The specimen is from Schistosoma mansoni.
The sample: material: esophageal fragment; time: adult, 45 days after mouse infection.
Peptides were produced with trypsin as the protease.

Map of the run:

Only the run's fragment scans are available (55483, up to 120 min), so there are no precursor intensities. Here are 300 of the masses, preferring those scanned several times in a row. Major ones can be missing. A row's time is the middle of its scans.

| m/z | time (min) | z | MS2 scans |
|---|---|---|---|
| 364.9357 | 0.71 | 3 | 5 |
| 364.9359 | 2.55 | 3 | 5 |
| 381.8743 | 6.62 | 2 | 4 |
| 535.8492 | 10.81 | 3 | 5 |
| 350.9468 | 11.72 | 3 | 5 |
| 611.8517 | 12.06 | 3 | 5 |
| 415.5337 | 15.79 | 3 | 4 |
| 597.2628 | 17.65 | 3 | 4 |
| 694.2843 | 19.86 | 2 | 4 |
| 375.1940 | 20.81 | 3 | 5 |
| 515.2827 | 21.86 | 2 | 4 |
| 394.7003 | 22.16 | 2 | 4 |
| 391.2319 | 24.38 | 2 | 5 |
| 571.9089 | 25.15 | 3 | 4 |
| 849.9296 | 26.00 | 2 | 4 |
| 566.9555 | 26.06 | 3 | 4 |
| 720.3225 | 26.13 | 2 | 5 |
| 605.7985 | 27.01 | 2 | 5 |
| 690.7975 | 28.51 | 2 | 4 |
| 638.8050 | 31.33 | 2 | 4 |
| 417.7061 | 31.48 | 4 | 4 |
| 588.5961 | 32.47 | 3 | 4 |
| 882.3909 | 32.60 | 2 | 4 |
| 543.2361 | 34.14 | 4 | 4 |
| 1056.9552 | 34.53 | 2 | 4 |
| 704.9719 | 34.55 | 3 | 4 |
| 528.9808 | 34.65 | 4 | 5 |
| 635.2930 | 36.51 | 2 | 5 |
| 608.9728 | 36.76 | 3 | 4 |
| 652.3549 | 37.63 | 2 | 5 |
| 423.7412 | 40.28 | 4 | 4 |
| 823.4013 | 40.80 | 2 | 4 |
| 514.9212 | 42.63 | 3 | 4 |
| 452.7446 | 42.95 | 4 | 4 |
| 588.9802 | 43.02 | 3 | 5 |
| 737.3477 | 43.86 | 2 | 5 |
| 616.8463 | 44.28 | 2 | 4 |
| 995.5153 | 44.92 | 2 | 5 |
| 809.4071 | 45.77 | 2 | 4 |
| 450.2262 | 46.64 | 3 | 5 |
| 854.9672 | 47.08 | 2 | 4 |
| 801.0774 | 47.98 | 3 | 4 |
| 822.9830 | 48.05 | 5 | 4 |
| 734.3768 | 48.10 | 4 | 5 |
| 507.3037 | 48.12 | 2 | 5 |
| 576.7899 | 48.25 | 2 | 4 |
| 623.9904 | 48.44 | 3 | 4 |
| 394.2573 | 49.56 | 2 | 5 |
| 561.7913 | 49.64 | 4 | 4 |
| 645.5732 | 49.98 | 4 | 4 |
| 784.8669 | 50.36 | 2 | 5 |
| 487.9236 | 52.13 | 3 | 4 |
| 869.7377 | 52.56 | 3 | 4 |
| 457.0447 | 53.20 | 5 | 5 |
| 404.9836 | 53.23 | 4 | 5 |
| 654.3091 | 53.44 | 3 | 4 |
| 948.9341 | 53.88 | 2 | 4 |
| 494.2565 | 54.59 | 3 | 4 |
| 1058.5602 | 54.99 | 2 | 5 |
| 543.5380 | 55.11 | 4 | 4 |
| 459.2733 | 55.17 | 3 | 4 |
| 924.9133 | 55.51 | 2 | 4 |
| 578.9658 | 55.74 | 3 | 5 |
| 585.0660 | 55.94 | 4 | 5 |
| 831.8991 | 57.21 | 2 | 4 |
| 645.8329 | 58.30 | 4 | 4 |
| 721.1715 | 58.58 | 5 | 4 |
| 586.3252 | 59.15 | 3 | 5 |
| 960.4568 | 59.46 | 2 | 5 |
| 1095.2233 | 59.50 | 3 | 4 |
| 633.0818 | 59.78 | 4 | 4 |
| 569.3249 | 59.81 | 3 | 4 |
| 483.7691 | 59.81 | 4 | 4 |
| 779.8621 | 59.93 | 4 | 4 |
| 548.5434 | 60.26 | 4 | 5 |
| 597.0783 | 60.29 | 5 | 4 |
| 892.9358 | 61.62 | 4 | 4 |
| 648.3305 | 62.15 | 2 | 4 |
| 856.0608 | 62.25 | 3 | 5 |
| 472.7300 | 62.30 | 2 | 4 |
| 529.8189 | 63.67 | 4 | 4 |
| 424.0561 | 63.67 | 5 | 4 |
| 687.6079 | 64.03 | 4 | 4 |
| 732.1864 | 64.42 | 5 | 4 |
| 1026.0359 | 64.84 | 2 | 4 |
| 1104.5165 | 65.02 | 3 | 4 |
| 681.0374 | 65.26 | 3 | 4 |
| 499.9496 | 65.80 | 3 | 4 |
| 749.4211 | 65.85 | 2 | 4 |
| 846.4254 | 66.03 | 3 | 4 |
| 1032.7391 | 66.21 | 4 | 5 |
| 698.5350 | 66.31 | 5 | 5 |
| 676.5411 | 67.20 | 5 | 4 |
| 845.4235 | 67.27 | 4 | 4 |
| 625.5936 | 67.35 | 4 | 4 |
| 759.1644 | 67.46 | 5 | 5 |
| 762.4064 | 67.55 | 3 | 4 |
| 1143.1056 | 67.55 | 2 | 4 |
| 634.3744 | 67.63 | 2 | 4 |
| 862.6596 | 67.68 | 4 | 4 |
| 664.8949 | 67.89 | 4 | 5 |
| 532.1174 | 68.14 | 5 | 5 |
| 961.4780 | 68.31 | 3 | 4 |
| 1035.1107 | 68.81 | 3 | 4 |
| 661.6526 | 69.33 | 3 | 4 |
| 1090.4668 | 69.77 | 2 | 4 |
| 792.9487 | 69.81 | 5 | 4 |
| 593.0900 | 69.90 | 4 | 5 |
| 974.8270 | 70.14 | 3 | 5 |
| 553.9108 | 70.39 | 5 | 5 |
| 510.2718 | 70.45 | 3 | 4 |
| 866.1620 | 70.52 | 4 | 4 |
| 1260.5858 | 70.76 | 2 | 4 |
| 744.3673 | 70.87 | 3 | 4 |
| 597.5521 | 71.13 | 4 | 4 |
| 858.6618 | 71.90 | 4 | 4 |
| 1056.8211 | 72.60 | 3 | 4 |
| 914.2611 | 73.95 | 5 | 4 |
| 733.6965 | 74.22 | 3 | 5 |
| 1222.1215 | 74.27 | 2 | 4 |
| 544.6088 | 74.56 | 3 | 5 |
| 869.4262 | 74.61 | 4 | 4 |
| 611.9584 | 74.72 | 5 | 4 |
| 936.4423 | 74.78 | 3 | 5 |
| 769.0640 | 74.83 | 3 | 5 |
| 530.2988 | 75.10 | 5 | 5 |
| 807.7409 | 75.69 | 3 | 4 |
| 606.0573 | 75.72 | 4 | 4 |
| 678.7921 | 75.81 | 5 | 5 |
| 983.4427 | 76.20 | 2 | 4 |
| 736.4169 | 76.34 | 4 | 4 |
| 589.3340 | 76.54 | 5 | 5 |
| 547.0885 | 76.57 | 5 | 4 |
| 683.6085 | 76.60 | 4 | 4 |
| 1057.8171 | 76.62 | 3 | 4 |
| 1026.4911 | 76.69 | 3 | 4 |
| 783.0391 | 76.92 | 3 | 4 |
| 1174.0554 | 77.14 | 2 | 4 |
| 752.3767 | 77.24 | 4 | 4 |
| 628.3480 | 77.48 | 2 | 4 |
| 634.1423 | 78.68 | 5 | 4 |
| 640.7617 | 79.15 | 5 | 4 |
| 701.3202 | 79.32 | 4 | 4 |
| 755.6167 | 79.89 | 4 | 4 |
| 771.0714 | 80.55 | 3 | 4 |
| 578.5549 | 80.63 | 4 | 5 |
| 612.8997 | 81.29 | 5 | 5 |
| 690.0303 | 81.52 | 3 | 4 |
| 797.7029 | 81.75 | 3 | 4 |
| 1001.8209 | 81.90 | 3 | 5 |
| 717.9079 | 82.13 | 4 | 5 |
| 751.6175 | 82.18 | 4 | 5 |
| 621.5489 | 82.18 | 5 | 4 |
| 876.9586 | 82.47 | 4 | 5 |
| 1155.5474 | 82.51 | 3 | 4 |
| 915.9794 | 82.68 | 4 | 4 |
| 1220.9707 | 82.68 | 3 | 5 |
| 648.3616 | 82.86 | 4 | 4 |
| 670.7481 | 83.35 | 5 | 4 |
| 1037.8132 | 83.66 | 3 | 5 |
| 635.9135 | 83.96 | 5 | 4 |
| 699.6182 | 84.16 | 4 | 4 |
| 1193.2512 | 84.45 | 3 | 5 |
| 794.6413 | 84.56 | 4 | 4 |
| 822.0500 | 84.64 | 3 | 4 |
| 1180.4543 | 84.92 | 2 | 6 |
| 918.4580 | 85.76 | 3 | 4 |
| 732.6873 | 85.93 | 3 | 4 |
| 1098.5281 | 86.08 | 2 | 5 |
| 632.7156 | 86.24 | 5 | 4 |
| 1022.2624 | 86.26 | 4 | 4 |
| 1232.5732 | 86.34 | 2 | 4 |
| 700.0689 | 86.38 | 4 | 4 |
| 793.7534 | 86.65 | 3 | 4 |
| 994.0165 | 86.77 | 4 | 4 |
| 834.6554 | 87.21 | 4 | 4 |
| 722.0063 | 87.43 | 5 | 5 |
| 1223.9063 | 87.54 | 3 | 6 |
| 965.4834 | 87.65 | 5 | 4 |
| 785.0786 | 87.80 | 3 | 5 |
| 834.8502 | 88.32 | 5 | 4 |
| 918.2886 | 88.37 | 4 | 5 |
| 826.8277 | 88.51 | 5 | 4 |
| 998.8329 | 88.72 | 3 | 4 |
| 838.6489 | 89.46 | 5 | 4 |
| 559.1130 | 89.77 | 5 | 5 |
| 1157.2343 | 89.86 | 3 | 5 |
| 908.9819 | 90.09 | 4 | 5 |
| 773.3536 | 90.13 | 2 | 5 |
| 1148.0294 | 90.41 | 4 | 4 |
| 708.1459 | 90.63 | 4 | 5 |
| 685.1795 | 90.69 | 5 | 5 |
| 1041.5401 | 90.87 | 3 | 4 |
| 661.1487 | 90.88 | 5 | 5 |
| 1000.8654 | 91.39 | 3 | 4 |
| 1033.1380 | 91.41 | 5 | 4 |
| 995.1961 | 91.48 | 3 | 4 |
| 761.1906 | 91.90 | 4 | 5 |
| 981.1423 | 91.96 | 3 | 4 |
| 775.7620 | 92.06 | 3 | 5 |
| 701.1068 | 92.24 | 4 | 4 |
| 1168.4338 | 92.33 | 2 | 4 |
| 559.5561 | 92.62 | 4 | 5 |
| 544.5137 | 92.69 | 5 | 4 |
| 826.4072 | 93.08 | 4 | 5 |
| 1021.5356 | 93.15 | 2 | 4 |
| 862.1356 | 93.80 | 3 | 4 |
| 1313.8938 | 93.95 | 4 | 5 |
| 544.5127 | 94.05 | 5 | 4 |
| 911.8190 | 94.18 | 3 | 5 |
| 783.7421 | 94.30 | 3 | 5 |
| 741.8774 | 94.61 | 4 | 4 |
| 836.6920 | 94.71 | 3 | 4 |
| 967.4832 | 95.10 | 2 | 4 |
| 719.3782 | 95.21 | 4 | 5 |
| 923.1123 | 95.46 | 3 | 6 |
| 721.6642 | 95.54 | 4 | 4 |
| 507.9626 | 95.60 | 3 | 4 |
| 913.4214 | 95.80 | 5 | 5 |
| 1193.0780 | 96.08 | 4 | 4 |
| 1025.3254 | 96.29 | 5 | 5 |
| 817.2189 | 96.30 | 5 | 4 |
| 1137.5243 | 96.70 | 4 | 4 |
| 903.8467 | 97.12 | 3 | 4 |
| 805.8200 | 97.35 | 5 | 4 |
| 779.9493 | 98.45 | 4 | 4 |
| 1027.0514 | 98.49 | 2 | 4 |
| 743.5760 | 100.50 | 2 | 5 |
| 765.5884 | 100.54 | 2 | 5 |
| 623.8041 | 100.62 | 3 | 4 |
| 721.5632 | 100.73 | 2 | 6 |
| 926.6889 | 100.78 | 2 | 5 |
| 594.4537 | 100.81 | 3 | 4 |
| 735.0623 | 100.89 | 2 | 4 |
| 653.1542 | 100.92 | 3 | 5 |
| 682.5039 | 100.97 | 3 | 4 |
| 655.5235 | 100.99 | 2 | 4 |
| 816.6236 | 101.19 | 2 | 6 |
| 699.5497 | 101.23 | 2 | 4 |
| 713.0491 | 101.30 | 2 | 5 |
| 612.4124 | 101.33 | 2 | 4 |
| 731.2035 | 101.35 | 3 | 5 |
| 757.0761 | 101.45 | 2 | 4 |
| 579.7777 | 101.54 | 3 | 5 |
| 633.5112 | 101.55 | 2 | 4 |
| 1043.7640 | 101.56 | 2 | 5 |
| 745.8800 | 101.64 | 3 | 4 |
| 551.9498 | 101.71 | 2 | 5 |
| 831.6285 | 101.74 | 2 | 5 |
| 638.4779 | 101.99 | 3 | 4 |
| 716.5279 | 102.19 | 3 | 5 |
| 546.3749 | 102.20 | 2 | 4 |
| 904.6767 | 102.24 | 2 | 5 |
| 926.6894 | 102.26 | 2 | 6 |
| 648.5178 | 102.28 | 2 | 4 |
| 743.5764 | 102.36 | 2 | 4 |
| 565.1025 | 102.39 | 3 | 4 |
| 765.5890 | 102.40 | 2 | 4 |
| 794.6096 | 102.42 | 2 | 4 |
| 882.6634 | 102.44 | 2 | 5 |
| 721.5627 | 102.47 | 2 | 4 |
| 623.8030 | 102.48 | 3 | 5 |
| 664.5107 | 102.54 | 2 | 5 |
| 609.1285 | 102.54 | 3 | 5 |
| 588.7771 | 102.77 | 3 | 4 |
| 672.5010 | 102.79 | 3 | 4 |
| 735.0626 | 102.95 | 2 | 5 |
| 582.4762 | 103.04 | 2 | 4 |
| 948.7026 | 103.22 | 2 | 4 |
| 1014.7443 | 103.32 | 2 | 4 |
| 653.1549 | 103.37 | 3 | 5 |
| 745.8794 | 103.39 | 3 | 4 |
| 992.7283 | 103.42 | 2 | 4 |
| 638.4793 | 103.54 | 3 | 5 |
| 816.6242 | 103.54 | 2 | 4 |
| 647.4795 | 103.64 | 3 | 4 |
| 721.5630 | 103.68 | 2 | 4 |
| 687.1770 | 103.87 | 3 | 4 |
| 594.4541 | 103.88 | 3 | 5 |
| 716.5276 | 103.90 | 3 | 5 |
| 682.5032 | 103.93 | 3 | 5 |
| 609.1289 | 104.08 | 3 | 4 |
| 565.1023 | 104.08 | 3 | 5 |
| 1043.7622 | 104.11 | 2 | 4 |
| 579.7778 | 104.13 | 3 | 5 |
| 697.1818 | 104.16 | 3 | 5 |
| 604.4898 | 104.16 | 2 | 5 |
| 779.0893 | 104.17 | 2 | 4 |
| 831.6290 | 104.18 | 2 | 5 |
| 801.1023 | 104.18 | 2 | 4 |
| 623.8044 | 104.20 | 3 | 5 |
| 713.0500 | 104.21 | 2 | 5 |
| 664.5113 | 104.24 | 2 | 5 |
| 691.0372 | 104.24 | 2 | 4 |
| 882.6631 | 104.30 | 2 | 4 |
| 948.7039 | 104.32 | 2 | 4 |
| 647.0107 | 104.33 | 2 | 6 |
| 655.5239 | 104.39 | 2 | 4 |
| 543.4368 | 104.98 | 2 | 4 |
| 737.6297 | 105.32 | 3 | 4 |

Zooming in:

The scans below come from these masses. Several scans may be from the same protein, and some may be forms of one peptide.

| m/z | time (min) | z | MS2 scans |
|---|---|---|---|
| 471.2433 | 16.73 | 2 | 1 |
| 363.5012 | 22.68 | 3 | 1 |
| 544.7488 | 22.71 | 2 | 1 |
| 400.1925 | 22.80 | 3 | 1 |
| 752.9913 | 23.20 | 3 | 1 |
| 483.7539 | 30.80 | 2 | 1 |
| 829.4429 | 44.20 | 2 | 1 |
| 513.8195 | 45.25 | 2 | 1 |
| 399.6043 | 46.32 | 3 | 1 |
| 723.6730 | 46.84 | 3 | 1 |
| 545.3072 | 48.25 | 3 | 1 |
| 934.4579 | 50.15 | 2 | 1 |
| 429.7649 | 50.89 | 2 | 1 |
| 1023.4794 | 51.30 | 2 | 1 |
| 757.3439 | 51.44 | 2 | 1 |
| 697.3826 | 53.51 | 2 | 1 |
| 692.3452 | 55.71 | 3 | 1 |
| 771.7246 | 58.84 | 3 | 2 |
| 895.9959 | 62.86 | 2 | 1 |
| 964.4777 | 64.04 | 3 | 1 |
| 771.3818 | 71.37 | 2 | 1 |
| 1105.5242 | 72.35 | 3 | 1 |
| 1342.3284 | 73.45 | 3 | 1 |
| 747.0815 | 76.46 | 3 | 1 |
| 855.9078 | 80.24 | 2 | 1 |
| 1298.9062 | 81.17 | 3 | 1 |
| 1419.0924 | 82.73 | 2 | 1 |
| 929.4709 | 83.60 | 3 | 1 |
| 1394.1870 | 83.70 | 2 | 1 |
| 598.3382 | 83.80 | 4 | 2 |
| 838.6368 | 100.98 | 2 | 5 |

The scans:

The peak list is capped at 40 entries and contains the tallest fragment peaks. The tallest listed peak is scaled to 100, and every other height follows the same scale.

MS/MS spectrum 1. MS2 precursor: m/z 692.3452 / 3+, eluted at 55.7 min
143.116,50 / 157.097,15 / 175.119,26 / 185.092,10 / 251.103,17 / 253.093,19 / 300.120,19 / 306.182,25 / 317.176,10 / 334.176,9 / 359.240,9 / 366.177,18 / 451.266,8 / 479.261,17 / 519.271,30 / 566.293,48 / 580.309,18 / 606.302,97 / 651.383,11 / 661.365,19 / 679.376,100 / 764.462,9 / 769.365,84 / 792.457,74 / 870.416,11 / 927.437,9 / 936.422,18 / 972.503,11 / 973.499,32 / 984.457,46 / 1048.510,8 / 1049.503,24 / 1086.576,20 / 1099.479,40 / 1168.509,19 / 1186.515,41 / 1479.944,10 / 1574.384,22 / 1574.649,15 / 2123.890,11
Marked peaks: 679.376 (b6); 606.302 (y5); 769.365 (y6); 792.457 (b7); 566.293 (b5); 984.457 (y9); 1186.515 (y11); 1099.479 (y10); 519.271 (y4); 175.119 (y1); 1168.509 (y11-18); 661.365 (b6-18); 300.120 (int PSD); 253.093 (int HD); 366.177 (int IHD); 251.103 (int YS); 479.261 (int IHDL); 157.097 (int PS-28); 870.416 (y7); 651.383 (a6); 185.092 (int PS); 359.240 (y3); 927.437 (y8); 764.462 (a7); 451.266 (b4)
Call: VTIHDLIPSDGGTYSC(+57.02)IAR (confident)
Source protein: Hemicentin-1 (A0A5K4FDL1)

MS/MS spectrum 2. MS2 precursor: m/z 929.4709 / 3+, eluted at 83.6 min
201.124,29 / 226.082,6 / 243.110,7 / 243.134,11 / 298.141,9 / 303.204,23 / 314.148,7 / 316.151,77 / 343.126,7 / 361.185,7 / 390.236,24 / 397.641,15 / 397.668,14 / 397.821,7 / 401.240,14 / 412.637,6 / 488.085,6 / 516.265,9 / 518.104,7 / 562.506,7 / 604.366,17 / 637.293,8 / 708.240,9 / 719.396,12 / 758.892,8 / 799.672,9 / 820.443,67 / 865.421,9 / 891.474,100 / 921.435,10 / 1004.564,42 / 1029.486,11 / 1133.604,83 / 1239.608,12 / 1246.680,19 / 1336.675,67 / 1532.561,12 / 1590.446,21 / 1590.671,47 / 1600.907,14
Marked peaks: 891.474 (y9); 1133.604 (y11); 316.151 (b3); 820.443 (y8); 1004.564 (y10); 201.124 (b2); 390.236 (y4); 303.204 (y3); 1246.680 (y12); 604.366 (y6); 719.396 (y7); 243.134 (int IE); 298.141 (b3-18); 516.265 (b5); 314.148 (int NQA); 243.110 (int NQ)
Call: TVDISYGGETGFNQAIELATDTLSGVK (probable)
Source protein: Eukaryotic peptide chain release factor subunit 1 (G4LVG1)

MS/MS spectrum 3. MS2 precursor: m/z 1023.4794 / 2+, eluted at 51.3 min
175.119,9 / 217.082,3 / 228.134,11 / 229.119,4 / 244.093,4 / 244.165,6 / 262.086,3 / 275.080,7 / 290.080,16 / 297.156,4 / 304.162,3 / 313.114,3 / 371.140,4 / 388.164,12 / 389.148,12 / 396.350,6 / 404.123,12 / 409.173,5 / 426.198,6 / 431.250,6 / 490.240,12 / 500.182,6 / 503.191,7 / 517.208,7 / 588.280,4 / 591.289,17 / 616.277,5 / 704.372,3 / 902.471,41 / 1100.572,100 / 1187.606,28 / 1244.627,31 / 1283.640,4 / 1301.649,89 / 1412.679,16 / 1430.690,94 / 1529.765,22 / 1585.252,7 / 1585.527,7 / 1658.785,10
Marked peaks: 1100.572 (y9); 1430.690 (y13); 1301.649 (y12); 902.471 (y7); 1244.627 (y11); 1187.606 (y10); 1529.765 (y14); 591.289 (y4); 290.080 (int C(+57.02)E); 1412.679 (y13-18); 389.148 (int C(+57.02)EV); 490.240 (y3); 404.123 (int NC(+57.02)E); 388.164 (b3); 228.134 (b2); 175.119 (y1); 503.191 (int NC(+57.02)EV); 275.080 (int NC(+57.02)); 517.208 (b4); 500.182 (b4-17); 616.277 (b5); 244.093 (int EGG); 371.140 (b3-17); 1283.640 (y12-18); 229.119 (int EV); 588.280 (a5); 304.162 (y2); 262.086 (int C(+57.02)E-28); 704.372 (y5)
Call: LNC(+57.02)EVEGGSPTPTLTWER (confident)
Source protein: Hemicentin-1 (A0A5K4FDL1)

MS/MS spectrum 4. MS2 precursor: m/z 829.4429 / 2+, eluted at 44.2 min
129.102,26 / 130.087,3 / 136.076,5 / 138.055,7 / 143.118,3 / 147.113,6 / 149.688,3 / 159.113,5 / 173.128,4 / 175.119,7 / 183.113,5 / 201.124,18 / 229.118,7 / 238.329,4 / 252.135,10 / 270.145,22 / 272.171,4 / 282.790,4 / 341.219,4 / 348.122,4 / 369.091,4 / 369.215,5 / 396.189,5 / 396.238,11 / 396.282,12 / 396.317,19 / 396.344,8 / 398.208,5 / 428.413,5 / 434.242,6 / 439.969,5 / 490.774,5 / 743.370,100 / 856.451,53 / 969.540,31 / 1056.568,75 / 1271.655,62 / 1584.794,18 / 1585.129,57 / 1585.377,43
Marked peaks: 743.370 (y7); 1056.568 (y10); 1271.655 (y12); 856.451 (y8); 969.540 (y9); 270.145 (b3-18); 201.124 (b2); 175.119 (y1); 183.113 (b2-18); 369.215 (b4-18); 272.171 (y2); 173.128 (a2)
Call: VTSVSQSILPEASSPR (confident)
Source protein: GRIP domain-containing protein (A0A3Q0KLK8)

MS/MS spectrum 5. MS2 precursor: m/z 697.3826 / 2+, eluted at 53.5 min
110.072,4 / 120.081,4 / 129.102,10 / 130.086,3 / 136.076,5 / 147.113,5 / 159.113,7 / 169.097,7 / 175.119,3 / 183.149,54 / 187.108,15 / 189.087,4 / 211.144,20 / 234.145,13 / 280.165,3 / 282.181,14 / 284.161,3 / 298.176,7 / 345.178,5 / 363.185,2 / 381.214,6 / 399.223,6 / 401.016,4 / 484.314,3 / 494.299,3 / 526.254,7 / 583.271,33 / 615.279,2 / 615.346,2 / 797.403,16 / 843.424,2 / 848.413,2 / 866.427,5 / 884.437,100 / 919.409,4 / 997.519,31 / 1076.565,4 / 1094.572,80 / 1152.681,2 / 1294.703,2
Marked peaks: 884.437 (y8); 1094.572 (y10); 183.149 (int LP-28); 583.271 (y5); 997.519 (y9); 211.144 (int LP); 797.403 (y7); 187.108 (b2); 282.181 (b3-18); 234.145 (y2); 129.102 (y1-18); 526.254 (y4); 298.176 (int SLP); 159.113 (a2); 169.097 (b2-18); 399.223 (int PIST); 866.427 (y8-18); 136.076 (imm. Y); 147.113 (y1); 345.178 (y3-18); 1076.565 (y10-18); 189.087 (int ST); 280.165 (int SLP-18); 130.086 (y1-17); 363.185 (y3)
Call: VSLPISTIGYESK (confident)
Source protein: Hemicentin-1 (A0A5K4FDL1)

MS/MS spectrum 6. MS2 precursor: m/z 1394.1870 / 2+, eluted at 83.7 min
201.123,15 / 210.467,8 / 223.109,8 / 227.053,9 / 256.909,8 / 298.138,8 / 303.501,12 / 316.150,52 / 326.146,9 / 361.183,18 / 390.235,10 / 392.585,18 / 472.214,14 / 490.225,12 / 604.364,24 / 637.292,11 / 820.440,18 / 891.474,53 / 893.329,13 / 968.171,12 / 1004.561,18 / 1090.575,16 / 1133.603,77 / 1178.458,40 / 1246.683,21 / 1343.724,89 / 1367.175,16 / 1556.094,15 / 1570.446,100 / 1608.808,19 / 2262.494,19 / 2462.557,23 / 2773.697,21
Marked peaks: 1133.603 (y11); 891.474 (y9); 316.150 (b3); 604.364 (y6); 1246.683 (y12); 820.440 (y8); 1004.561 (y10); 201.123 (b2); 390.235 (y4); 298.138 (b3-18)
Call: TVDISYGGETGFNQAIELATDTLSGVK isolated at M+1 (possible) / TVDISYGGETGFN(+0.98)QAIELATDTLSGVK (unlikely) / TVDISYGGETGFNQ(+0.98)AIELATDTLSGVK (unlikely)
The 1 Da shift has two readings: isotope or deamidation.
Source protein: Eukaryotic peptide chain release factor subunit 1 (G4LVG1)

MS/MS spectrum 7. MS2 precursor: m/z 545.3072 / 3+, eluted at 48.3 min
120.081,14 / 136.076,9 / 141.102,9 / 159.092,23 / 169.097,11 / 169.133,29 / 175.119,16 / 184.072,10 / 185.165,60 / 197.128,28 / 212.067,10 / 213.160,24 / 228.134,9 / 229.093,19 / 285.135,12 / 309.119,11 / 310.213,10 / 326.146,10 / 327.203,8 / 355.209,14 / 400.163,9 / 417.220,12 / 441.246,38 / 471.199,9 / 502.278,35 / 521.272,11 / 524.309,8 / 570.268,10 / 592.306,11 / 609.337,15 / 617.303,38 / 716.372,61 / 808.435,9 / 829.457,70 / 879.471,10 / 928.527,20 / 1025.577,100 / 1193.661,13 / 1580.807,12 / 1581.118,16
Marked peaks: 1025.577 (y9); 829.457 (y7); 716.372 (y6); 185.165 (a2); 617.303 (y5); 441.246 (b4); 502.278 (y4); 169.133 (int PV-28); 197.128 (int PV); 213.160 (b2); 928.527 (y8); 229.093 (int NN); 609.337 (b6); 120.081 (imm. F); 355.209 (y3); 1193.661 (y11); 285.135 (int FH); 521.272 (b5-17); 592.306 (b6-17); 169.097 (int PA); 326.146 (int NNP); 310.213 (int PVI); 400.163 (int DFH); 228.134 (int LN); 141.102 (int PA-28); 471.199 (int DFHA); 327.203 (b3); 524.309 (int PVIVD)
Call: VLNNPAPVIVDFHAK (confident)
Source protein: Mitochondrial thioredoxin (Q58HK3)

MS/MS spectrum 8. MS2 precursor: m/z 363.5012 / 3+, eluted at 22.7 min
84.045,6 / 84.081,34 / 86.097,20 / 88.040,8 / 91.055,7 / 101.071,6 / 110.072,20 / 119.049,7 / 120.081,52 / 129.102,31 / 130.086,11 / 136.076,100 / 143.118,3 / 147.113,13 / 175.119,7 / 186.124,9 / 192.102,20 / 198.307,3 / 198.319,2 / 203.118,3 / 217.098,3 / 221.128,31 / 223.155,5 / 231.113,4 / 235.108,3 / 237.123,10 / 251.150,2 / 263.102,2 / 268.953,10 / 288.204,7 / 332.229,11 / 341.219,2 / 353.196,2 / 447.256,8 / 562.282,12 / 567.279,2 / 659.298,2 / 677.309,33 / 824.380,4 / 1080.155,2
Marked peaks: 136.076 (imm. Y); 120.081 (imm. F); 84.081 (imm. K-17); 677.309 (y6); 129.102 (y1-18); 147.113 (y1); 562.282 (y5); 130.086 (y1-17); 332.229 (y3); 237.123 (a2); 186.124 (int GK); 447.256 (y4); 88.040 (imm. D); 824.380 (y7); 235.108 (int FD-28); 263.102 (int FD); 659.298 (y6-18)
Call: YTFDDDGKK (confident)
Source protein: Hemicentin-1 (A0A5K4FDL1)

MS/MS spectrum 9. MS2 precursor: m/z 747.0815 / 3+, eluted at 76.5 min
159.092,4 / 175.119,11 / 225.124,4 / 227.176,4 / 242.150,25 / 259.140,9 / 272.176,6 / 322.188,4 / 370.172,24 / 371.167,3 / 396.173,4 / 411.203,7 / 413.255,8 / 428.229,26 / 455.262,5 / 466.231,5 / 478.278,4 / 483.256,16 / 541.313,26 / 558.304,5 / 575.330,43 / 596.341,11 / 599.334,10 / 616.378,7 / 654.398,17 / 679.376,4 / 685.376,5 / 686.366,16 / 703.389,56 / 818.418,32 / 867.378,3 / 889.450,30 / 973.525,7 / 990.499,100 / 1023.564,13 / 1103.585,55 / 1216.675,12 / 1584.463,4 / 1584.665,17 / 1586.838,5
Marked peaks: 990.499 (y9); 703.389 (y6); 1103.585 (y10); 575.330 (y5); 818.418 (y7); 889.450 (y8); 428.229 (b3); 541.313 (b4); 242.150 (b2); 370.172 (int PSGQ); 654.398 (b5); 483.256 (int PSGQL); 686.366 (y6-17); 1023.564 (b9); 1216.675 (y11); 596.341 (int PSGQLI); 175.119 (y1); 413.255 (int WLL); 411.203 (b3-17); 558.304 (y5-17); 225.124 (b2-17); 478.278 (y4); 227.176 (int LL); 159.092 (imm. W); 322.188 (y2)
Call: IQWLLPSGQLITADQPGVFR (confident)
Source protein: Hemicentin-1 (A0A5K4FDL1)

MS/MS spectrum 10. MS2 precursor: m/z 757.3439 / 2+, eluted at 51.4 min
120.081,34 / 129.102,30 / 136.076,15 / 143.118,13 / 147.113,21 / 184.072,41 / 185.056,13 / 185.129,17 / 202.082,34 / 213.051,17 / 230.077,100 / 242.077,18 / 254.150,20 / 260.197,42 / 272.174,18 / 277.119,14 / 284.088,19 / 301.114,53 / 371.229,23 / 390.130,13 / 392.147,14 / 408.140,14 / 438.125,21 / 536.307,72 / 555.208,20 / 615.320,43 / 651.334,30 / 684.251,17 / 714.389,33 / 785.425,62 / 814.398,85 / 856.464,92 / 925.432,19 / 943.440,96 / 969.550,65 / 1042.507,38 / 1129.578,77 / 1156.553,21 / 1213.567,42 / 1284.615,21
Marked peaks: 230.077 (b2); 943.440 (y7); 814.398 (y6); 536.307 (y4); 301.114 (b3); 260.197 (y2); 1213.567 (y10); 1042.507 (y8); 202.082 (a2); 120.081 (imm. F); 129.102 (y1-18); 651.334 (y5); 371.229 (y3-18); 147.113 (y1); 1156.553 (y9); 1284.615 (y11); 555.208 (int EYDF); 284.088 (b3-17); 925.432 (y7-18); 213.051 (b2-17); 136.076 (imm. Y); 392.147 (int DFE); 277.119 (int FE); 408.140 (int EYD); 390.130 (int EYD-18)
Call: NDAGNVEYDFELK (confident)
Source protein: Hemicentin-1 (A0A5K4FDL1)
Probable co-eluting peptide: LASLC(+57.02)LAAVGNATPR, charge 2, m/z 757.41; its peaks: 185.129 (b2); 272.174 (y2); 615.320 (y6); 714.389 (y7); 785.425 (y8); 856.464 (y9); 969.550 (y10); 1129.578 (y11)

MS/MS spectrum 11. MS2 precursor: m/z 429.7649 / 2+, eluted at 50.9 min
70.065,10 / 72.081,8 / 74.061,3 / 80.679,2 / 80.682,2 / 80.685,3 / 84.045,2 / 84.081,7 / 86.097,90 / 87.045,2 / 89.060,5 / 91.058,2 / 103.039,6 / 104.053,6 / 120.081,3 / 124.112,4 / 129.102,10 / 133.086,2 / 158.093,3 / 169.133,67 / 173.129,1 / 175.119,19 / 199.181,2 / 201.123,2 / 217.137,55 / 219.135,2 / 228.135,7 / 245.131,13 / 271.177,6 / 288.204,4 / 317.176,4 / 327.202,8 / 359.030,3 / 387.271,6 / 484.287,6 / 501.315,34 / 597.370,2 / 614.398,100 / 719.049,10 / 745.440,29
Marked peaks: 614.398 (y5); 86.097 (imm. L/I); 217.137 (a2); 501.315 (y4); 745.440 (y6); 175.119 (y1); 245.131 (b2); 327.202 (int LNV); 72.081 (imm. V); 228.135 (int LN); 387.271 (y3); 484.287 (y4-17); 104.053 (imm. M); 271.177 (y2-17); 288.204 (y2); 158.093 (y1-17); 597.370 (y5-17)
Call: LMLNVLR (confident)
Source protein: GRIP domain-containing protein (A0A3Q0KLK8)

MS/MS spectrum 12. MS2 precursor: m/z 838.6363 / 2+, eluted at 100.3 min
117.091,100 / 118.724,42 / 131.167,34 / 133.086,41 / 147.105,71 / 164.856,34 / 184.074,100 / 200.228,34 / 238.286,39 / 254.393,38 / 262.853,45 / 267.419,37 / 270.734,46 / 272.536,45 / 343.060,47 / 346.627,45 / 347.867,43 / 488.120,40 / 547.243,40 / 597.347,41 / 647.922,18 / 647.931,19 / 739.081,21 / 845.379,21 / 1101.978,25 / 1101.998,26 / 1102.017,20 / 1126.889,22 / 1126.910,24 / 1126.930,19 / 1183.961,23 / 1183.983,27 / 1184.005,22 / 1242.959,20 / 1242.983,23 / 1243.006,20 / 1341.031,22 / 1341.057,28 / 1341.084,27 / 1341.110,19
Marked peaks: -
Call: unidentified

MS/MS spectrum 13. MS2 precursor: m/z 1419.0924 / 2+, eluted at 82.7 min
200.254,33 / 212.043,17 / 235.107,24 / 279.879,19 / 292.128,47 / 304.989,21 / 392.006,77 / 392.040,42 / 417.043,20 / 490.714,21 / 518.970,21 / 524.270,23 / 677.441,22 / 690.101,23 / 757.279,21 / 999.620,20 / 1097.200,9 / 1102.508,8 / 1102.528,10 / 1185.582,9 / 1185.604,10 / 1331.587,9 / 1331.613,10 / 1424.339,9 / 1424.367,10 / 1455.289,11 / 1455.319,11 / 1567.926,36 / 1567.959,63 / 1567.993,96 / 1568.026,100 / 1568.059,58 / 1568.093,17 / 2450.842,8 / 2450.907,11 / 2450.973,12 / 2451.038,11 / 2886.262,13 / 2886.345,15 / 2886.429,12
Marked peaks: 292.128 (b2); 1331.613 (b12); 1102.528 (b9)
Call: YQLDFNHLAGGDVDFEDDFNLDDY (possible)
Source protein: Eukaryotic peptide chain release factor subunit 1 (G4LVG1), if the peptide is right

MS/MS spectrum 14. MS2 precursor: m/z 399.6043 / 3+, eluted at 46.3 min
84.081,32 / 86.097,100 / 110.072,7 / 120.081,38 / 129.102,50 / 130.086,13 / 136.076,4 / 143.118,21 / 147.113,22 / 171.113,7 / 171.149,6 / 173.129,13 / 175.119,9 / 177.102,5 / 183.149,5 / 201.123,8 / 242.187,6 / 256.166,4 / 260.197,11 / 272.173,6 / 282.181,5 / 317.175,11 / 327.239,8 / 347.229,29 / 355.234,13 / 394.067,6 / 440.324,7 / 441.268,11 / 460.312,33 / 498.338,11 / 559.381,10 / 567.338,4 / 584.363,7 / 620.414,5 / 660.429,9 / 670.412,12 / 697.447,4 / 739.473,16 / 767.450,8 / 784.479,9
Marked peaks: 86.097 (imm. L/I); 129.102 (y1-18); 460.312 (y4); 84.081 (imm. K-17); 347.229 (y3); 147.113 (y1); 739.473 (y7-18); 173.129 (int TV-28); 130.086 (y1-17); 260.197 (y2); 559.381 (y5); 660.429 (y6); 201.123 (int TV); 327.239 (int KVV); 440.324 (b4); 242.187 (b2); 620.414 (b6-18)
Call: IKVVPTVISIK (confident)
Source protein: Mitochondrial thioredoxin (Q58HK3)

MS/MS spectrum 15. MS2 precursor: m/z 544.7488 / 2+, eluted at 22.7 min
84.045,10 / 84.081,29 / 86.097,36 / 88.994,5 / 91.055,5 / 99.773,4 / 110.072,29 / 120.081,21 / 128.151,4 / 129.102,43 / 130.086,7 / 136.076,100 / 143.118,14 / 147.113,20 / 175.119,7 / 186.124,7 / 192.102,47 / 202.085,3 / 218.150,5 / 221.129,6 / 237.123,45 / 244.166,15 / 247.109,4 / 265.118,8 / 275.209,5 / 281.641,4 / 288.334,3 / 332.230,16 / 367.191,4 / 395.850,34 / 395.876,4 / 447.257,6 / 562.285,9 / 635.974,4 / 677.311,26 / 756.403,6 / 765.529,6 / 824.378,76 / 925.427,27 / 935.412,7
Same neutral mass as scan 8, at another charge and at about the same time. The peaks in common include scan 8's y1, y3, y4, y5, y6 and y7.
Marked peaks: 136.076 (imm. Y); 824.378 (y7); 237.123 (a2); 129.102 (y1-18); 84.081 (imm. K-17); 925.427 (y8); 677.311 (y6); 120.081 (imm. F); 147.113 (y1); 332.230 (y3); 562.285 (y5); 265.118 (b2); 130.086 (y1-17); 186.124 (int GK); 447.257 (y4); 275.209 (y2); 247.109 (b2-18)
Call: YTFDDDGKK (confident)
Source protein: Hemicentin-1 (A0A5K4FDL1)

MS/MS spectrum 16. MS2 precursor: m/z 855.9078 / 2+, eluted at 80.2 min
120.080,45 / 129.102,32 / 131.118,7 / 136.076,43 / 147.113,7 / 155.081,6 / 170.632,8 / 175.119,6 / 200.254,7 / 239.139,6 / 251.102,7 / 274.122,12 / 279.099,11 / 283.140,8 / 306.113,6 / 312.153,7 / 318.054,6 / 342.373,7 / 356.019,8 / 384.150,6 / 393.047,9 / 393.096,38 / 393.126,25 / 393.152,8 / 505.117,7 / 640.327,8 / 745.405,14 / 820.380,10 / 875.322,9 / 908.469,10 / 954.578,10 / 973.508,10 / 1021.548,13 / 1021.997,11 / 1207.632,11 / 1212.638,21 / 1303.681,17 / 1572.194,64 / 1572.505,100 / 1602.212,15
Marked peaks: 120.080 (imm. F); 136.076 (imm. Y); 1303.681 (y10); 745.405 (y5); 1021.548 (y7); 279.099 (b2); 908.469 (y6); 283.140 (int PGQ); 251.102 (a2); 175.119 (y1)
Call: YDEPGQLYYLFFR (probable)
Source protein: Hemicentin-1 (A0A5K4FDL1)

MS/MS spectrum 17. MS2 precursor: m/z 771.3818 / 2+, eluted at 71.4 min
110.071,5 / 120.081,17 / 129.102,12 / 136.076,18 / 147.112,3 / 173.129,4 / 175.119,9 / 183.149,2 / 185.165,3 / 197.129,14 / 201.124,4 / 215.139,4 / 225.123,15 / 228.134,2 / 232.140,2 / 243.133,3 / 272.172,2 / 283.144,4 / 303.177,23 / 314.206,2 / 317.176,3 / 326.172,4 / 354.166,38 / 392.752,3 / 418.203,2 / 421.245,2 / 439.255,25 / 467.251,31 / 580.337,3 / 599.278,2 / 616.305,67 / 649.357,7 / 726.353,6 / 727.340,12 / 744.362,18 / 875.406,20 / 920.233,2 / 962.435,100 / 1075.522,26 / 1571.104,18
Marked peaks: 962.435 (y9); 616.305 (y6); 354.166 (b3); 467.251 (b4); 1075.522 (y10); 439.255 (a4); 303.177 (y3); 875.406 (y8); 744.362 (y7); 225.123 (b2); 197.129 (a2); 727.340 (y7-17); 175.119 (y1); 649.357 (b6-18); 726.353 (y7-18); 173.129 (int IS-28); 201.124 (int IS); 326.172 (a3); 215.139 (int LE-28); 580.337 (b5); 243.133 (int LE); 418.203 (y4); 599.278 (y6-17); 314.206 (int IIS); 232.140 (y2)
Call: (-17.03)-QLEIISMQPTDAGR (confident)
Source protein: Hemicentin-1 (A0A5K4FDL1)

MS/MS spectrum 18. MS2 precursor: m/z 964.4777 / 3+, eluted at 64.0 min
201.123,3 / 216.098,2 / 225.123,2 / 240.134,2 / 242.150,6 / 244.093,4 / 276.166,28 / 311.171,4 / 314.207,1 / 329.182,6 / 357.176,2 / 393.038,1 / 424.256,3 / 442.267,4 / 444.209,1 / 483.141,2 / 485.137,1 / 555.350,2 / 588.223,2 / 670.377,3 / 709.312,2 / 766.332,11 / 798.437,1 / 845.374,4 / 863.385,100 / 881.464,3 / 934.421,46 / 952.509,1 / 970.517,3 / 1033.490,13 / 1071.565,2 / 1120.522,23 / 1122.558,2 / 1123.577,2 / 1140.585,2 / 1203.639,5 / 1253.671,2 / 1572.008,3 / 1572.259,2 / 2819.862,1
Marked peaks: 863.385 (y9); 934.421 (y10); 276.166 (y2); 1120.522 (y12); 1033.490 (y11); 766.332 (y8); 242.150 (b2); 329.182 (b3); 311.171 (b3-18); 845.374 (y9-18); 244.093 (int DQ); 442.267 (b4); 881.464 (b8-18); 424.256 (b4-18); 970.517 (b9); 670.377 (b6); 201.123 (int SL); 1140.585 (b11-18); 709.312 (y7); 1253.671 (b12-18); 357.176 (int LDQ); 555.350 (b5); 216.098 (int QS); 225.123 (b2-17); 1071.565 (b10); 952.509 (b9-18); 798.437 (b7); 444.209 (int SIQD); 314.207 (int SLL)
Call: IQSLLDQTATSIQDSGLSVAPGGSSSDTR (confident)
Source protein: GRIP domain-containing protein (A0A3Q0KLK8)

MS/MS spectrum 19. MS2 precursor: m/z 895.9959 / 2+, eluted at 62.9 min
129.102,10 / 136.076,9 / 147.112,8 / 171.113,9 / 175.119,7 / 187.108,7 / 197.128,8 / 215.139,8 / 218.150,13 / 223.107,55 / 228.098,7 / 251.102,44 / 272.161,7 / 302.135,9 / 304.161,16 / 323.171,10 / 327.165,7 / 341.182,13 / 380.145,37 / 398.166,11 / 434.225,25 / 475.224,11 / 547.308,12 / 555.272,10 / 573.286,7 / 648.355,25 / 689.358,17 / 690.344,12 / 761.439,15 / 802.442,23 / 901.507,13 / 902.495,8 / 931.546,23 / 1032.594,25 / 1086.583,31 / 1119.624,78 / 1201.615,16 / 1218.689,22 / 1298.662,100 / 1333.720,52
Marked peaks: 1119.624 (y11); 1333.720 (y13); 1032.594 (y10); 648.355 (y6); 434.225 (y4); 931.546 (y9); 1218.689 (y12); 761.439 (y7); 341.182 (b4-18); 218.150 (y2); 547.308 (y5); 555.272 (b6-18); 129.102 (y1-18); 302.135 (int SVD); 171.113 (b2); 197.128 (int LT-18); 215.139 (int LT); 147.112 (y1); 187.108 (int SV); 573.286 (b6); 272.161 (b3)
Call: LGTSVDVSTGLLTITDAK (probable)
Source protein: Hemicentin-1 (A0A5K4FDL1)

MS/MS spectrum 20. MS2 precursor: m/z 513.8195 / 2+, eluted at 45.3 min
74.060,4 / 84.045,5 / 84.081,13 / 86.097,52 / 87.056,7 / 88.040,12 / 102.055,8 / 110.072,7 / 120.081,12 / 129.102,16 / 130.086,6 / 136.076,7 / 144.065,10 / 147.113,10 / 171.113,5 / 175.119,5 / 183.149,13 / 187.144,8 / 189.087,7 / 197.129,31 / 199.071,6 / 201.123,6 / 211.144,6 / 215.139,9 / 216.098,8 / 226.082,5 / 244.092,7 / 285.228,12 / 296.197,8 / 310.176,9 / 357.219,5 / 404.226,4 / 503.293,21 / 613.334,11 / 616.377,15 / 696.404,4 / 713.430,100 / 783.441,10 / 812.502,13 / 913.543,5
Marked peaks: 713.430 (y6); 86.097 (imm. L/I); 197.129 (b2-18); 503.293 (y4); 616.377 (y5); 183.149 (int PL-28); 812.502 (y7); 215.139 (b2); 296.197 (b3-18); 187.144 (a2); 211.144 (int PL); 201.123 (int TV); 175.119 (y1); 84.045 (imm. Q-17); 913.543 (y8); 357.219 (y6^2); 696.404 (y6-17); 404.226 (y3); 74.060 (imm. T)
Call: ITVPLVQTR (confident)
Source protein: Hemicentin-1 (A0A5K4FDL1)

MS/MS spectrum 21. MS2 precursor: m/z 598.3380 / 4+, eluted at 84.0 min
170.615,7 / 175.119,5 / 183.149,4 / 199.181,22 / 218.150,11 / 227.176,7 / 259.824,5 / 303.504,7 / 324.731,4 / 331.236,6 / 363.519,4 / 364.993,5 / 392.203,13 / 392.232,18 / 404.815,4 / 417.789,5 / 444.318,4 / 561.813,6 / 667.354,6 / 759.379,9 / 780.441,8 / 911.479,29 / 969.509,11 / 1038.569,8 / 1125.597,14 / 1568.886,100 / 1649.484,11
Marked peaks: 199.181 (a2); 1125.597 (y10); 218.150 (y2); 1038.569 (y9); 227.176 (b2); 331.236 (y3); 444.318 (y4)
Call: ILGPRLENIMKSYMNSVLLAK (probable)
Source protein: Mitochondrial thioredoxin (Q58HK3)

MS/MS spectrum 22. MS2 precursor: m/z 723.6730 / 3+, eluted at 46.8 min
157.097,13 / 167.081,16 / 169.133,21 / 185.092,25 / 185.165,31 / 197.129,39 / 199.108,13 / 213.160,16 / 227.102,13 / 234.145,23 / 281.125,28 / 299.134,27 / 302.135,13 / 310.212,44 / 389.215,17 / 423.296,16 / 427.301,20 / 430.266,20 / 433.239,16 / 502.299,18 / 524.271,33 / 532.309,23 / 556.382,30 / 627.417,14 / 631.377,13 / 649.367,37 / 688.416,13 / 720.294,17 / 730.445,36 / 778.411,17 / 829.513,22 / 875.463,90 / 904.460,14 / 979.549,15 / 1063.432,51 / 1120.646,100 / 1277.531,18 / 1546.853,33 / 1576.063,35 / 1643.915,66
Marked peaks: 875.463 (y7); 1063.432 (b9-17); 649.367 (y5); 1277.531 (b11-17); 502.299 (y4); 778.411 (y6); 720.294 (b6-17); 389.215 (y3)
Call: QINDEHVEDVDPEFLNQK (probable)
Source protein: GRIP domain-containing protein (A0A3Q0KLK8)
Probable co-eluting peptide: LDPSNPPSLEPGHVVVVGAASK, charge 3, m/z 724.06; its peaks: 234.145 (y2); 433.239 (y5); 532.309 (y6); 631.377 (y7); 730.445 (y8); 829.513 (y9); 1120.646 (y12); 1546.853 (y16); 1643.915 (y17)

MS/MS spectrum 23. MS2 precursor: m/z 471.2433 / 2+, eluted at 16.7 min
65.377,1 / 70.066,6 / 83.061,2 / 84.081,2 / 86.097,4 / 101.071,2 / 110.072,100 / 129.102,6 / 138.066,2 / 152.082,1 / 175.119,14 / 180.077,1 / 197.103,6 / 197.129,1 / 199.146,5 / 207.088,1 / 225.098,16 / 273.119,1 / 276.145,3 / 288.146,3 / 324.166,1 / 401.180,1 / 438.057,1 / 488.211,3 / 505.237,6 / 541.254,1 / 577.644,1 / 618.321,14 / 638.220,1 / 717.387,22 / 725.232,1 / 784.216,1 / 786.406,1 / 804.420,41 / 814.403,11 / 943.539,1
Marked peaks: 110.072 (imm. H); 804.420 (y7); 717.387 (y6); 225.098 (b2); 618.321 (y5); 175.119 (y1); 505.237 (y4); 197.103 (a2); 86.097 (imm. L/I); 488.211 (y4-17); 101.071 (imm. Q); 786.406 (y7-18); 324.166 (b3); 273.119 (y2-17); 207.088 (b2-18); 401.180 (y3-17)
Call: HSVISQDR (confident)
Source protein: Hemicentin-1 (A0A5K4FDL1)

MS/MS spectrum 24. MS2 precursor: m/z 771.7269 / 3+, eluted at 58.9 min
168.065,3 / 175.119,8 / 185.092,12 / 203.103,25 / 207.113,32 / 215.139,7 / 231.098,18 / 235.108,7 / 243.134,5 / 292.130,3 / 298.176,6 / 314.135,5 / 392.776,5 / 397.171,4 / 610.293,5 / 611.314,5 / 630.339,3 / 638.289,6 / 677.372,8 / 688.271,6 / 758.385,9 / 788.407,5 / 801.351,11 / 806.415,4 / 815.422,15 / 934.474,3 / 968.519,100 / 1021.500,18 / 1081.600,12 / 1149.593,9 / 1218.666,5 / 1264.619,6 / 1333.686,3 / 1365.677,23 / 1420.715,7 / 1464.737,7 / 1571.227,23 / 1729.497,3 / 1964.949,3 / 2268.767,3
Marked peaks: 207.113 (a2); 1365.677 (y12); 1021.500 (y9); 1149.593 (y10); 175.119 (y1); 677.372 (y6); 235.108 (b2); 1464.737 (y13); 1264.619 (y11); 788.407 (y7-18); 806.415 (y7); 934.474 (y8); 292.130 (b3)
Call: SFGTTLEIVTDKSQEGAQFVR (confident)
Source protein: Eukaryotic peptide chain release factor subunit 1 (G4LVG1)

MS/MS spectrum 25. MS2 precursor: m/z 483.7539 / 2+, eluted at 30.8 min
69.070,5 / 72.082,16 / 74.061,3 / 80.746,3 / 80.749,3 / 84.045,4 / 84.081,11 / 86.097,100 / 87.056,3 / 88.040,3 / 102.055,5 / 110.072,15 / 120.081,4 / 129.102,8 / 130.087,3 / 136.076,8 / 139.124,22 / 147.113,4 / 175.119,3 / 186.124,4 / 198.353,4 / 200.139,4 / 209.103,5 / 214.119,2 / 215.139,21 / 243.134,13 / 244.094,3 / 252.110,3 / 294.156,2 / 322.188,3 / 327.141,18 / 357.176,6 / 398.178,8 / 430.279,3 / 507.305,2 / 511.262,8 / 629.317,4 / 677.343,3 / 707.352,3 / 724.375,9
Marked peaks: 86.097 (imm. L/I); 215.139 (a2); 327.141 (y3); 72.082 (imm. V); 110.072 (imm. H); 243.134 (b2); 724.375 (y7); 398.178 (y4); 511.262 (y5); 357.176 (b3); 102.055 (imm. E); 209.103 (int AH); 84.045 (imm. E-18); 186.124 (int NV-28); 322.188 (int LAH); 252.110 (int HN); 87.056 (imm. N); 244.094 (int EN); 707.352 (y7-17); 214.119 (int NV)
Call: IENVLAHNG (confident)
Source protein: Mitochondrial thioredoxin (Q58HK3)

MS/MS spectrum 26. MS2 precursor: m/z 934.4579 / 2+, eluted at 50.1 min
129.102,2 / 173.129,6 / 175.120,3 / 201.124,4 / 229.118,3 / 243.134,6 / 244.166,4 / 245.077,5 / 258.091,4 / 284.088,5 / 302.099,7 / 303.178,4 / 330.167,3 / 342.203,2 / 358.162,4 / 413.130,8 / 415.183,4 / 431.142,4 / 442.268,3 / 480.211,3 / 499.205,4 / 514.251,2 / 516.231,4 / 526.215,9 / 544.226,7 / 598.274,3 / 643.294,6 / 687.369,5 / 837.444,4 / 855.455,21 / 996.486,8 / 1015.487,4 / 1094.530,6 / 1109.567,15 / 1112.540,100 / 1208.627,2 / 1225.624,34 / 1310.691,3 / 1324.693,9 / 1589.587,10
Marked peaks: 1112.540 (y11); 1225.624 (y12); 855.455 (y9); 1324.693 (y13); 526.215 (b5-18); 413.130 (b4-18); 302.099 (b3); 544.226 (b5); 1094.530 (y11-18); 643.294 (b6); 243.134 (int EL); 245.077 (int DE); 687.369 (y7); 284.088 (b3-18); 415.183 (int GDEL); 1015.487 (y10); 358.162 (int DEL); 431.142 (b4); 516.231 (a5); 837.444 (y9-18); 258.091 (int PC(+57.02)); 244.166 (y2); 442.268 (y4); 342.203 (int ELV); 129.102 (y1-18)
Call: EGDELVLPC(+57.02)PATGSPTPK (confident)
Source protein: Hemicentin-1 (A0A5K4FDL1)

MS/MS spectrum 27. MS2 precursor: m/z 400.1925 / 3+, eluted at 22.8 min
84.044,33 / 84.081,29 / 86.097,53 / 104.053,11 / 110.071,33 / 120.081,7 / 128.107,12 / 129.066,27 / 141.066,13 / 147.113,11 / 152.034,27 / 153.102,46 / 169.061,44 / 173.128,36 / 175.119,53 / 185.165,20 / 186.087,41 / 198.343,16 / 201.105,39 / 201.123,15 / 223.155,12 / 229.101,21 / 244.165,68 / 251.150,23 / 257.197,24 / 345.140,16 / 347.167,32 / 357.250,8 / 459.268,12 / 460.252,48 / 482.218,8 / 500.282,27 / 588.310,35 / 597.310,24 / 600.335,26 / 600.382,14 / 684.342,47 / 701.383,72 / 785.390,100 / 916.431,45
Marked peaks: 785.390 (y7); 86.097 (imm. L/I); 175.119 (y1); 460.252 (y4); 684.342 (y6); 916.431 (y8); 169.061 (b2-17); 186.087 (b2); 201.105 (int PM-28); 84.044 (imm. Q-17); 110.071 (imm. H); 347.167 (y3); 597.310 (y5); 251.150 (int HL); 229.101 (int PM); 223.155 (int HL-28); 104.053 (imm. M)
Call: GQPMTSHLGDR (confident)
Source protein: Hemicentin-1 (A0A5K4FDL1)

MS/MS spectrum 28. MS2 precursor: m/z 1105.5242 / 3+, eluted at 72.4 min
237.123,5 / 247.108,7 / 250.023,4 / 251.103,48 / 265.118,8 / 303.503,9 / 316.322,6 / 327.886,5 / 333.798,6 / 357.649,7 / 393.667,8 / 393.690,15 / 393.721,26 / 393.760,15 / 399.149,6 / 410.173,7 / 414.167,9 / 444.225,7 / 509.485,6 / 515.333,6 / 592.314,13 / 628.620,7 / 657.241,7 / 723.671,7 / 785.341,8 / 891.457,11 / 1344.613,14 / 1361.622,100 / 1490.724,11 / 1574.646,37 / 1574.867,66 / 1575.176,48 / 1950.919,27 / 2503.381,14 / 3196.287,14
Marked peaks: 1361.622 (y12); 251.103 (b2); 1344.613 (y12-17); 592.314 (y5); 891.457 (y8); 414.167 (b3)
Call: SYYTTTESGLFIFN(+0.98)SLKPEDEGELTC(+57.02)IAK (possible) / SYYTTTESGLFIFNSLKPEDEGELTC(+57.02)IAK isolated at M+1 (unlikely)
The 1 Da shift has two readings: isotope or deamidation.
Source protein: Hemicentin-1 (A0A5K4FDL1), if the peptide is right

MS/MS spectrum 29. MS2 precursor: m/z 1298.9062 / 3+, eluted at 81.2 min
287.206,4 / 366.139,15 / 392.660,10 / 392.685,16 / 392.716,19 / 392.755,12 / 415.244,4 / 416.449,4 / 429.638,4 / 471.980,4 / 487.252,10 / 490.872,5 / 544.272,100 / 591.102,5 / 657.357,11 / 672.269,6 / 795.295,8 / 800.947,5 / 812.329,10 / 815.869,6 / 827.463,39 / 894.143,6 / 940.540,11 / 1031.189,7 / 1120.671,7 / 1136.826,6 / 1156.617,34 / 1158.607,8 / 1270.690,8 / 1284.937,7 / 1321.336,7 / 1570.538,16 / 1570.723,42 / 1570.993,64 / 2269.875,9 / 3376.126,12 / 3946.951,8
Marked peaks: -
Call: no confident match

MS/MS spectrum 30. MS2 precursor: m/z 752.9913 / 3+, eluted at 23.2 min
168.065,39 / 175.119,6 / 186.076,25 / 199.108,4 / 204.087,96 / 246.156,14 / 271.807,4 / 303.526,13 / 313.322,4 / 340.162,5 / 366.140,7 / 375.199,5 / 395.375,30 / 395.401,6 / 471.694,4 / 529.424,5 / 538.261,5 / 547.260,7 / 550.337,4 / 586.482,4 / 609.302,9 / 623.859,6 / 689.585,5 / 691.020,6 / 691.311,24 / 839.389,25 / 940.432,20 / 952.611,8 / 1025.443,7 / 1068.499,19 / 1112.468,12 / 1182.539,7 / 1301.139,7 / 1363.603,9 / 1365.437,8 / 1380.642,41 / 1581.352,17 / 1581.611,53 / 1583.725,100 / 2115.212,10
Marked peaks: 1583.725 (Y1); 204.087 (ox HexNAc); 1380.642 (Y0); 168.065 (ox HexNAc-2H2O); 839.389 (y7); 186.076 (ox HexNAc-H2O); 940.432 (y8); 1068.499 (y9); 246.156 (y2); 609.302 (y5); 366.140 (ox HexHexNAc); 1182.539 (y10); 175.119 (y1); 375.199 (y3); 340.162 (int PNQ); 538.261 (y4); 199.108 (b2)
Call: TPNQTTEAYEAR carrying about 876 Da of N-glycan of unsettled composition (probable)
Source protein: Hemicentin-1 (A0A5K4FDL1)

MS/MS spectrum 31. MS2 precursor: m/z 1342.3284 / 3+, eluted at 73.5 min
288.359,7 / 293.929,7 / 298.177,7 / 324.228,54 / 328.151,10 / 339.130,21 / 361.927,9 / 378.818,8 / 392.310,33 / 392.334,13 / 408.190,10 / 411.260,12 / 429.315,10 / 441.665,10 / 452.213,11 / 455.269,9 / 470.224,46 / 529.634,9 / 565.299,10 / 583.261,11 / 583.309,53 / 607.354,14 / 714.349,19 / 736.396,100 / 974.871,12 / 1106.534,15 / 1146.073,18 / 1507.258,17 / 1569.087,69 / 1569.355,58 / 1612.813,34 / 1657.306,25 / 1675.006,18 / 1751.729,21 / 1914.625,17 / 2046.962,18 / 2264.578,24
Marked peaks: 736.396 (y6); 324.228 (int PIL); 583.309 (b6); 470.224 (b5); 1612.813 (y29^2); 339.130 (b4-18); 714.349 (b7); 1106.534 (y10); 607.354 (y5); 411.260 (int SPIL); 452.213 (b5-18); 565.299 (b6-18); 455.269 (int PILM); 298.177 (int SPI)
Call: DGSPILMSPDGDYFVIQDQGQSLTVVRPTGDEVGIYR (possible)
Source protein: Hemicentin-1 (A0A5K4FDL1), if the peptide is right

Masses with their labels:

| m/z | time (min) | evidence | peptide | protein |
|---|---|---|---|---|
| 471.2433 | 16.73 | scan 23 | HSVISQDR | Hemicentin-1 (A0A5K4FDL1) |
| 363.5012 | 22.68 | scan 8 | YTFDDDGKK | Hemicentin-1 (A0A5K4FDL1) |
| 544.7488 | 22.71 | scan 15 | YTFDDDGKK | Hemicentin-1 (A0A5K4FDL1) |
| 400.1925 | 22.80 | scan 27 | GQPMTSHLGDR | Hemicentin-1 (A0A5K4FDL1) |
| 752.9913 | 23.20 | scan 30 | TPNQTTEAYEAR, glycosylated (about 876 Da of glycan, composition uncertain) | Hemicentin-1 (A0A5K4FDL1) |
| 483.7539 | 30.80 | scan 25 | IENVLAHNG | Mitochondrial thioredoxin (Q58HK3) |
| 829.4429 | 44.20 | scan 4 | VTSVSQSILPEASSPR | GRIP domain-containing protein (A0A3Q0KLK8) |
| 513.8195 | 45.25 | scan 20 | ITVPLVQTR | Hemicentin-1 (A0A5K4FDL1) |
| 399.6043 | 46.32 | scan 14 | IKVVPTVISIK | Mitochondrial thioredoxin (Q58HK3) |
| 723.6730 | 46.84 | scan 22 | QINDEHVEDVDPEFLNQK | GRIP domain-containing protein (A0A3Q0KLK8) |
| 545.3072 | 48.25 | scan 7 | VLNNPAPVIVDFHAK | Mitochondrial thioredoxin (Q58HK3) |
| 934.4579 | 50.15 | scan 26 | EGDELVLPC(+57.02)PATGSPTPK | Hemicentin-1 (A0A5K4FDL1) |
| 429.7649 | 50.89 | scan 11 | LMLNVLR | GRIP domain-containing protein (A0A3Q0KLK8) |
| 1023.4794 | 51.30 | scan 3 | LNC(+57.02)EVEGGSPTPTLTWER | Hemicentin-1 (A0A5K4FDL1) |
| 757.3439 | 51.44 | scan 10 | NDAGNVEYDFELK | Hemicentin-1 (A0A5K4FDL1) |
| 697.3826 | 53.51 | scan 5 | VSLPISTIGYESK | Hemicentin-1 (A0A5K4FDL1) |
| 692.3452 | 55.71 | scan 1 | VTIHDLIPSDGGTYSC(+57.02)IAR | Hemicentin-1 (A0A5K4FDL1) |
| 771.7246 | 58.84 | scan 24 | SFGTTLEIVTDKSQEGAQFVR | Eukaryotic peptide chain release factor subunit 1 (G4LVG1) |
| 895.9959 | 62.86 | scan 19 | LGTSVDVSTGLLTITDAK | Hemicentin-1 (A0A5K4FDL1) |
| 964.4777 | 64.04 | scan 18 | IQSLLDQTATSIQDSGLSVAPGGSSSDTR | GRIP domain-containing protein (A0A3Q0KLK8) |
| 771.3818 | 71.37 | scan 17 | (-17.03)-QLEIISMQPTDAGR | Hemicentin-1 (A0A5K4FDL1) |
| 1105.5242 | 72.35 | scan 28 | SYYTTTESGLFIFN(+0.98)SLKPEDEGELTC(+57.02)IAK (only a guess) | Hemicentin-1 (A0A5K4FDL1), if the peptide is right |
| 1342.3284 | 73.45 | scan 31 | DGSPILMSPDGDYFVIQDQGQSLTVVRPTGDEVGIYR (uncertain) | Hemicentin-1 (A0A5K4FDL1), if the peptide is right |
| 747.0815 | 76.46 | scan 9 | IQWLLPSGQLITADQPGVFR | Hemicentin-1 (A0A5K4FDL1) |
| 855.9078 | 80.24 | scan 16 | YDEPGQLYYLFFR | Hemicentin-1 (A0A5K4FDL1) |
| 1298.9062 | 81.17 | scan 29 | unlabelled | - |
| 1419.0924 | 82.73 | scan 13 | YQLDFNHLAGGDVDFEDDFNLDDY (uncertain) | Eukaryotic peptide chain release factor subunit 1 (G4LVG1), if the peptide is right |
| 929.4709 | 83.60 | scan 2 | TVDISYGGETGFNQAIELATDTLSGVK | Eukaryotic peptide chain release factor subunit 1 (G4LVG1) |
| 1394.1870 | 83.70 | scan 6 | TVDISYGGETGFNQAIELATDTLSGVK isolated at M+1 (uncertain) | Eukaryotic peptide chain release factor subunit 1 (G4LVG1) |
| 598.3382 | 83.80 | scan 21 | ILGPRLENIMKSYMNSVLLAK | Mitochondrial thioredoxin (Q58HK3) |
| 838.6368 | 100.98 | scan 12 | unlabelled | - |

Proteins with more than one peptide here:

- Scans 1, 3, 5, 8, 9, 10, 15, 16, 17, 19, 20, 23, 26, 27 and 30: 14 peptides of Hemicentin-1 (A0A5K4FDL1). These scans cover residues 1989-2002, 2041-2058, 2092-2099, 2197-2205, 2478-2486, 2550-2567, 2628-2647, 2710-2727, 2785-2797, 2819-2829, 2838-2856, 2880-2891, 2947-2959 and 4221-4233 of its 4331 residues. Scans 28 and 31 may belong here too.
- Scans 2, 6 and 24: 2 peptides of Eukaryotic peptide chain release factor subunit 1 (G4LVG1). These scans cover residues 258-284 and 389-409 of its 443 residues. Scan 13 may belong here too.
- Scans 4, 11, 18 and 22: 4 peptides of GRIP domain-containing protein (A0A3Q0KLK8). These scans cover residues 24-30, 81-109, 350-367 and 504-519 of its 1128 residues.
- Scans 7, 14, 21 and 25: 4 peptides of Mitochondrial thioredoxin (Q58HK3). These scans cover residues 52-66, 73-93, 108-118 and 139-147 of its 147 residues.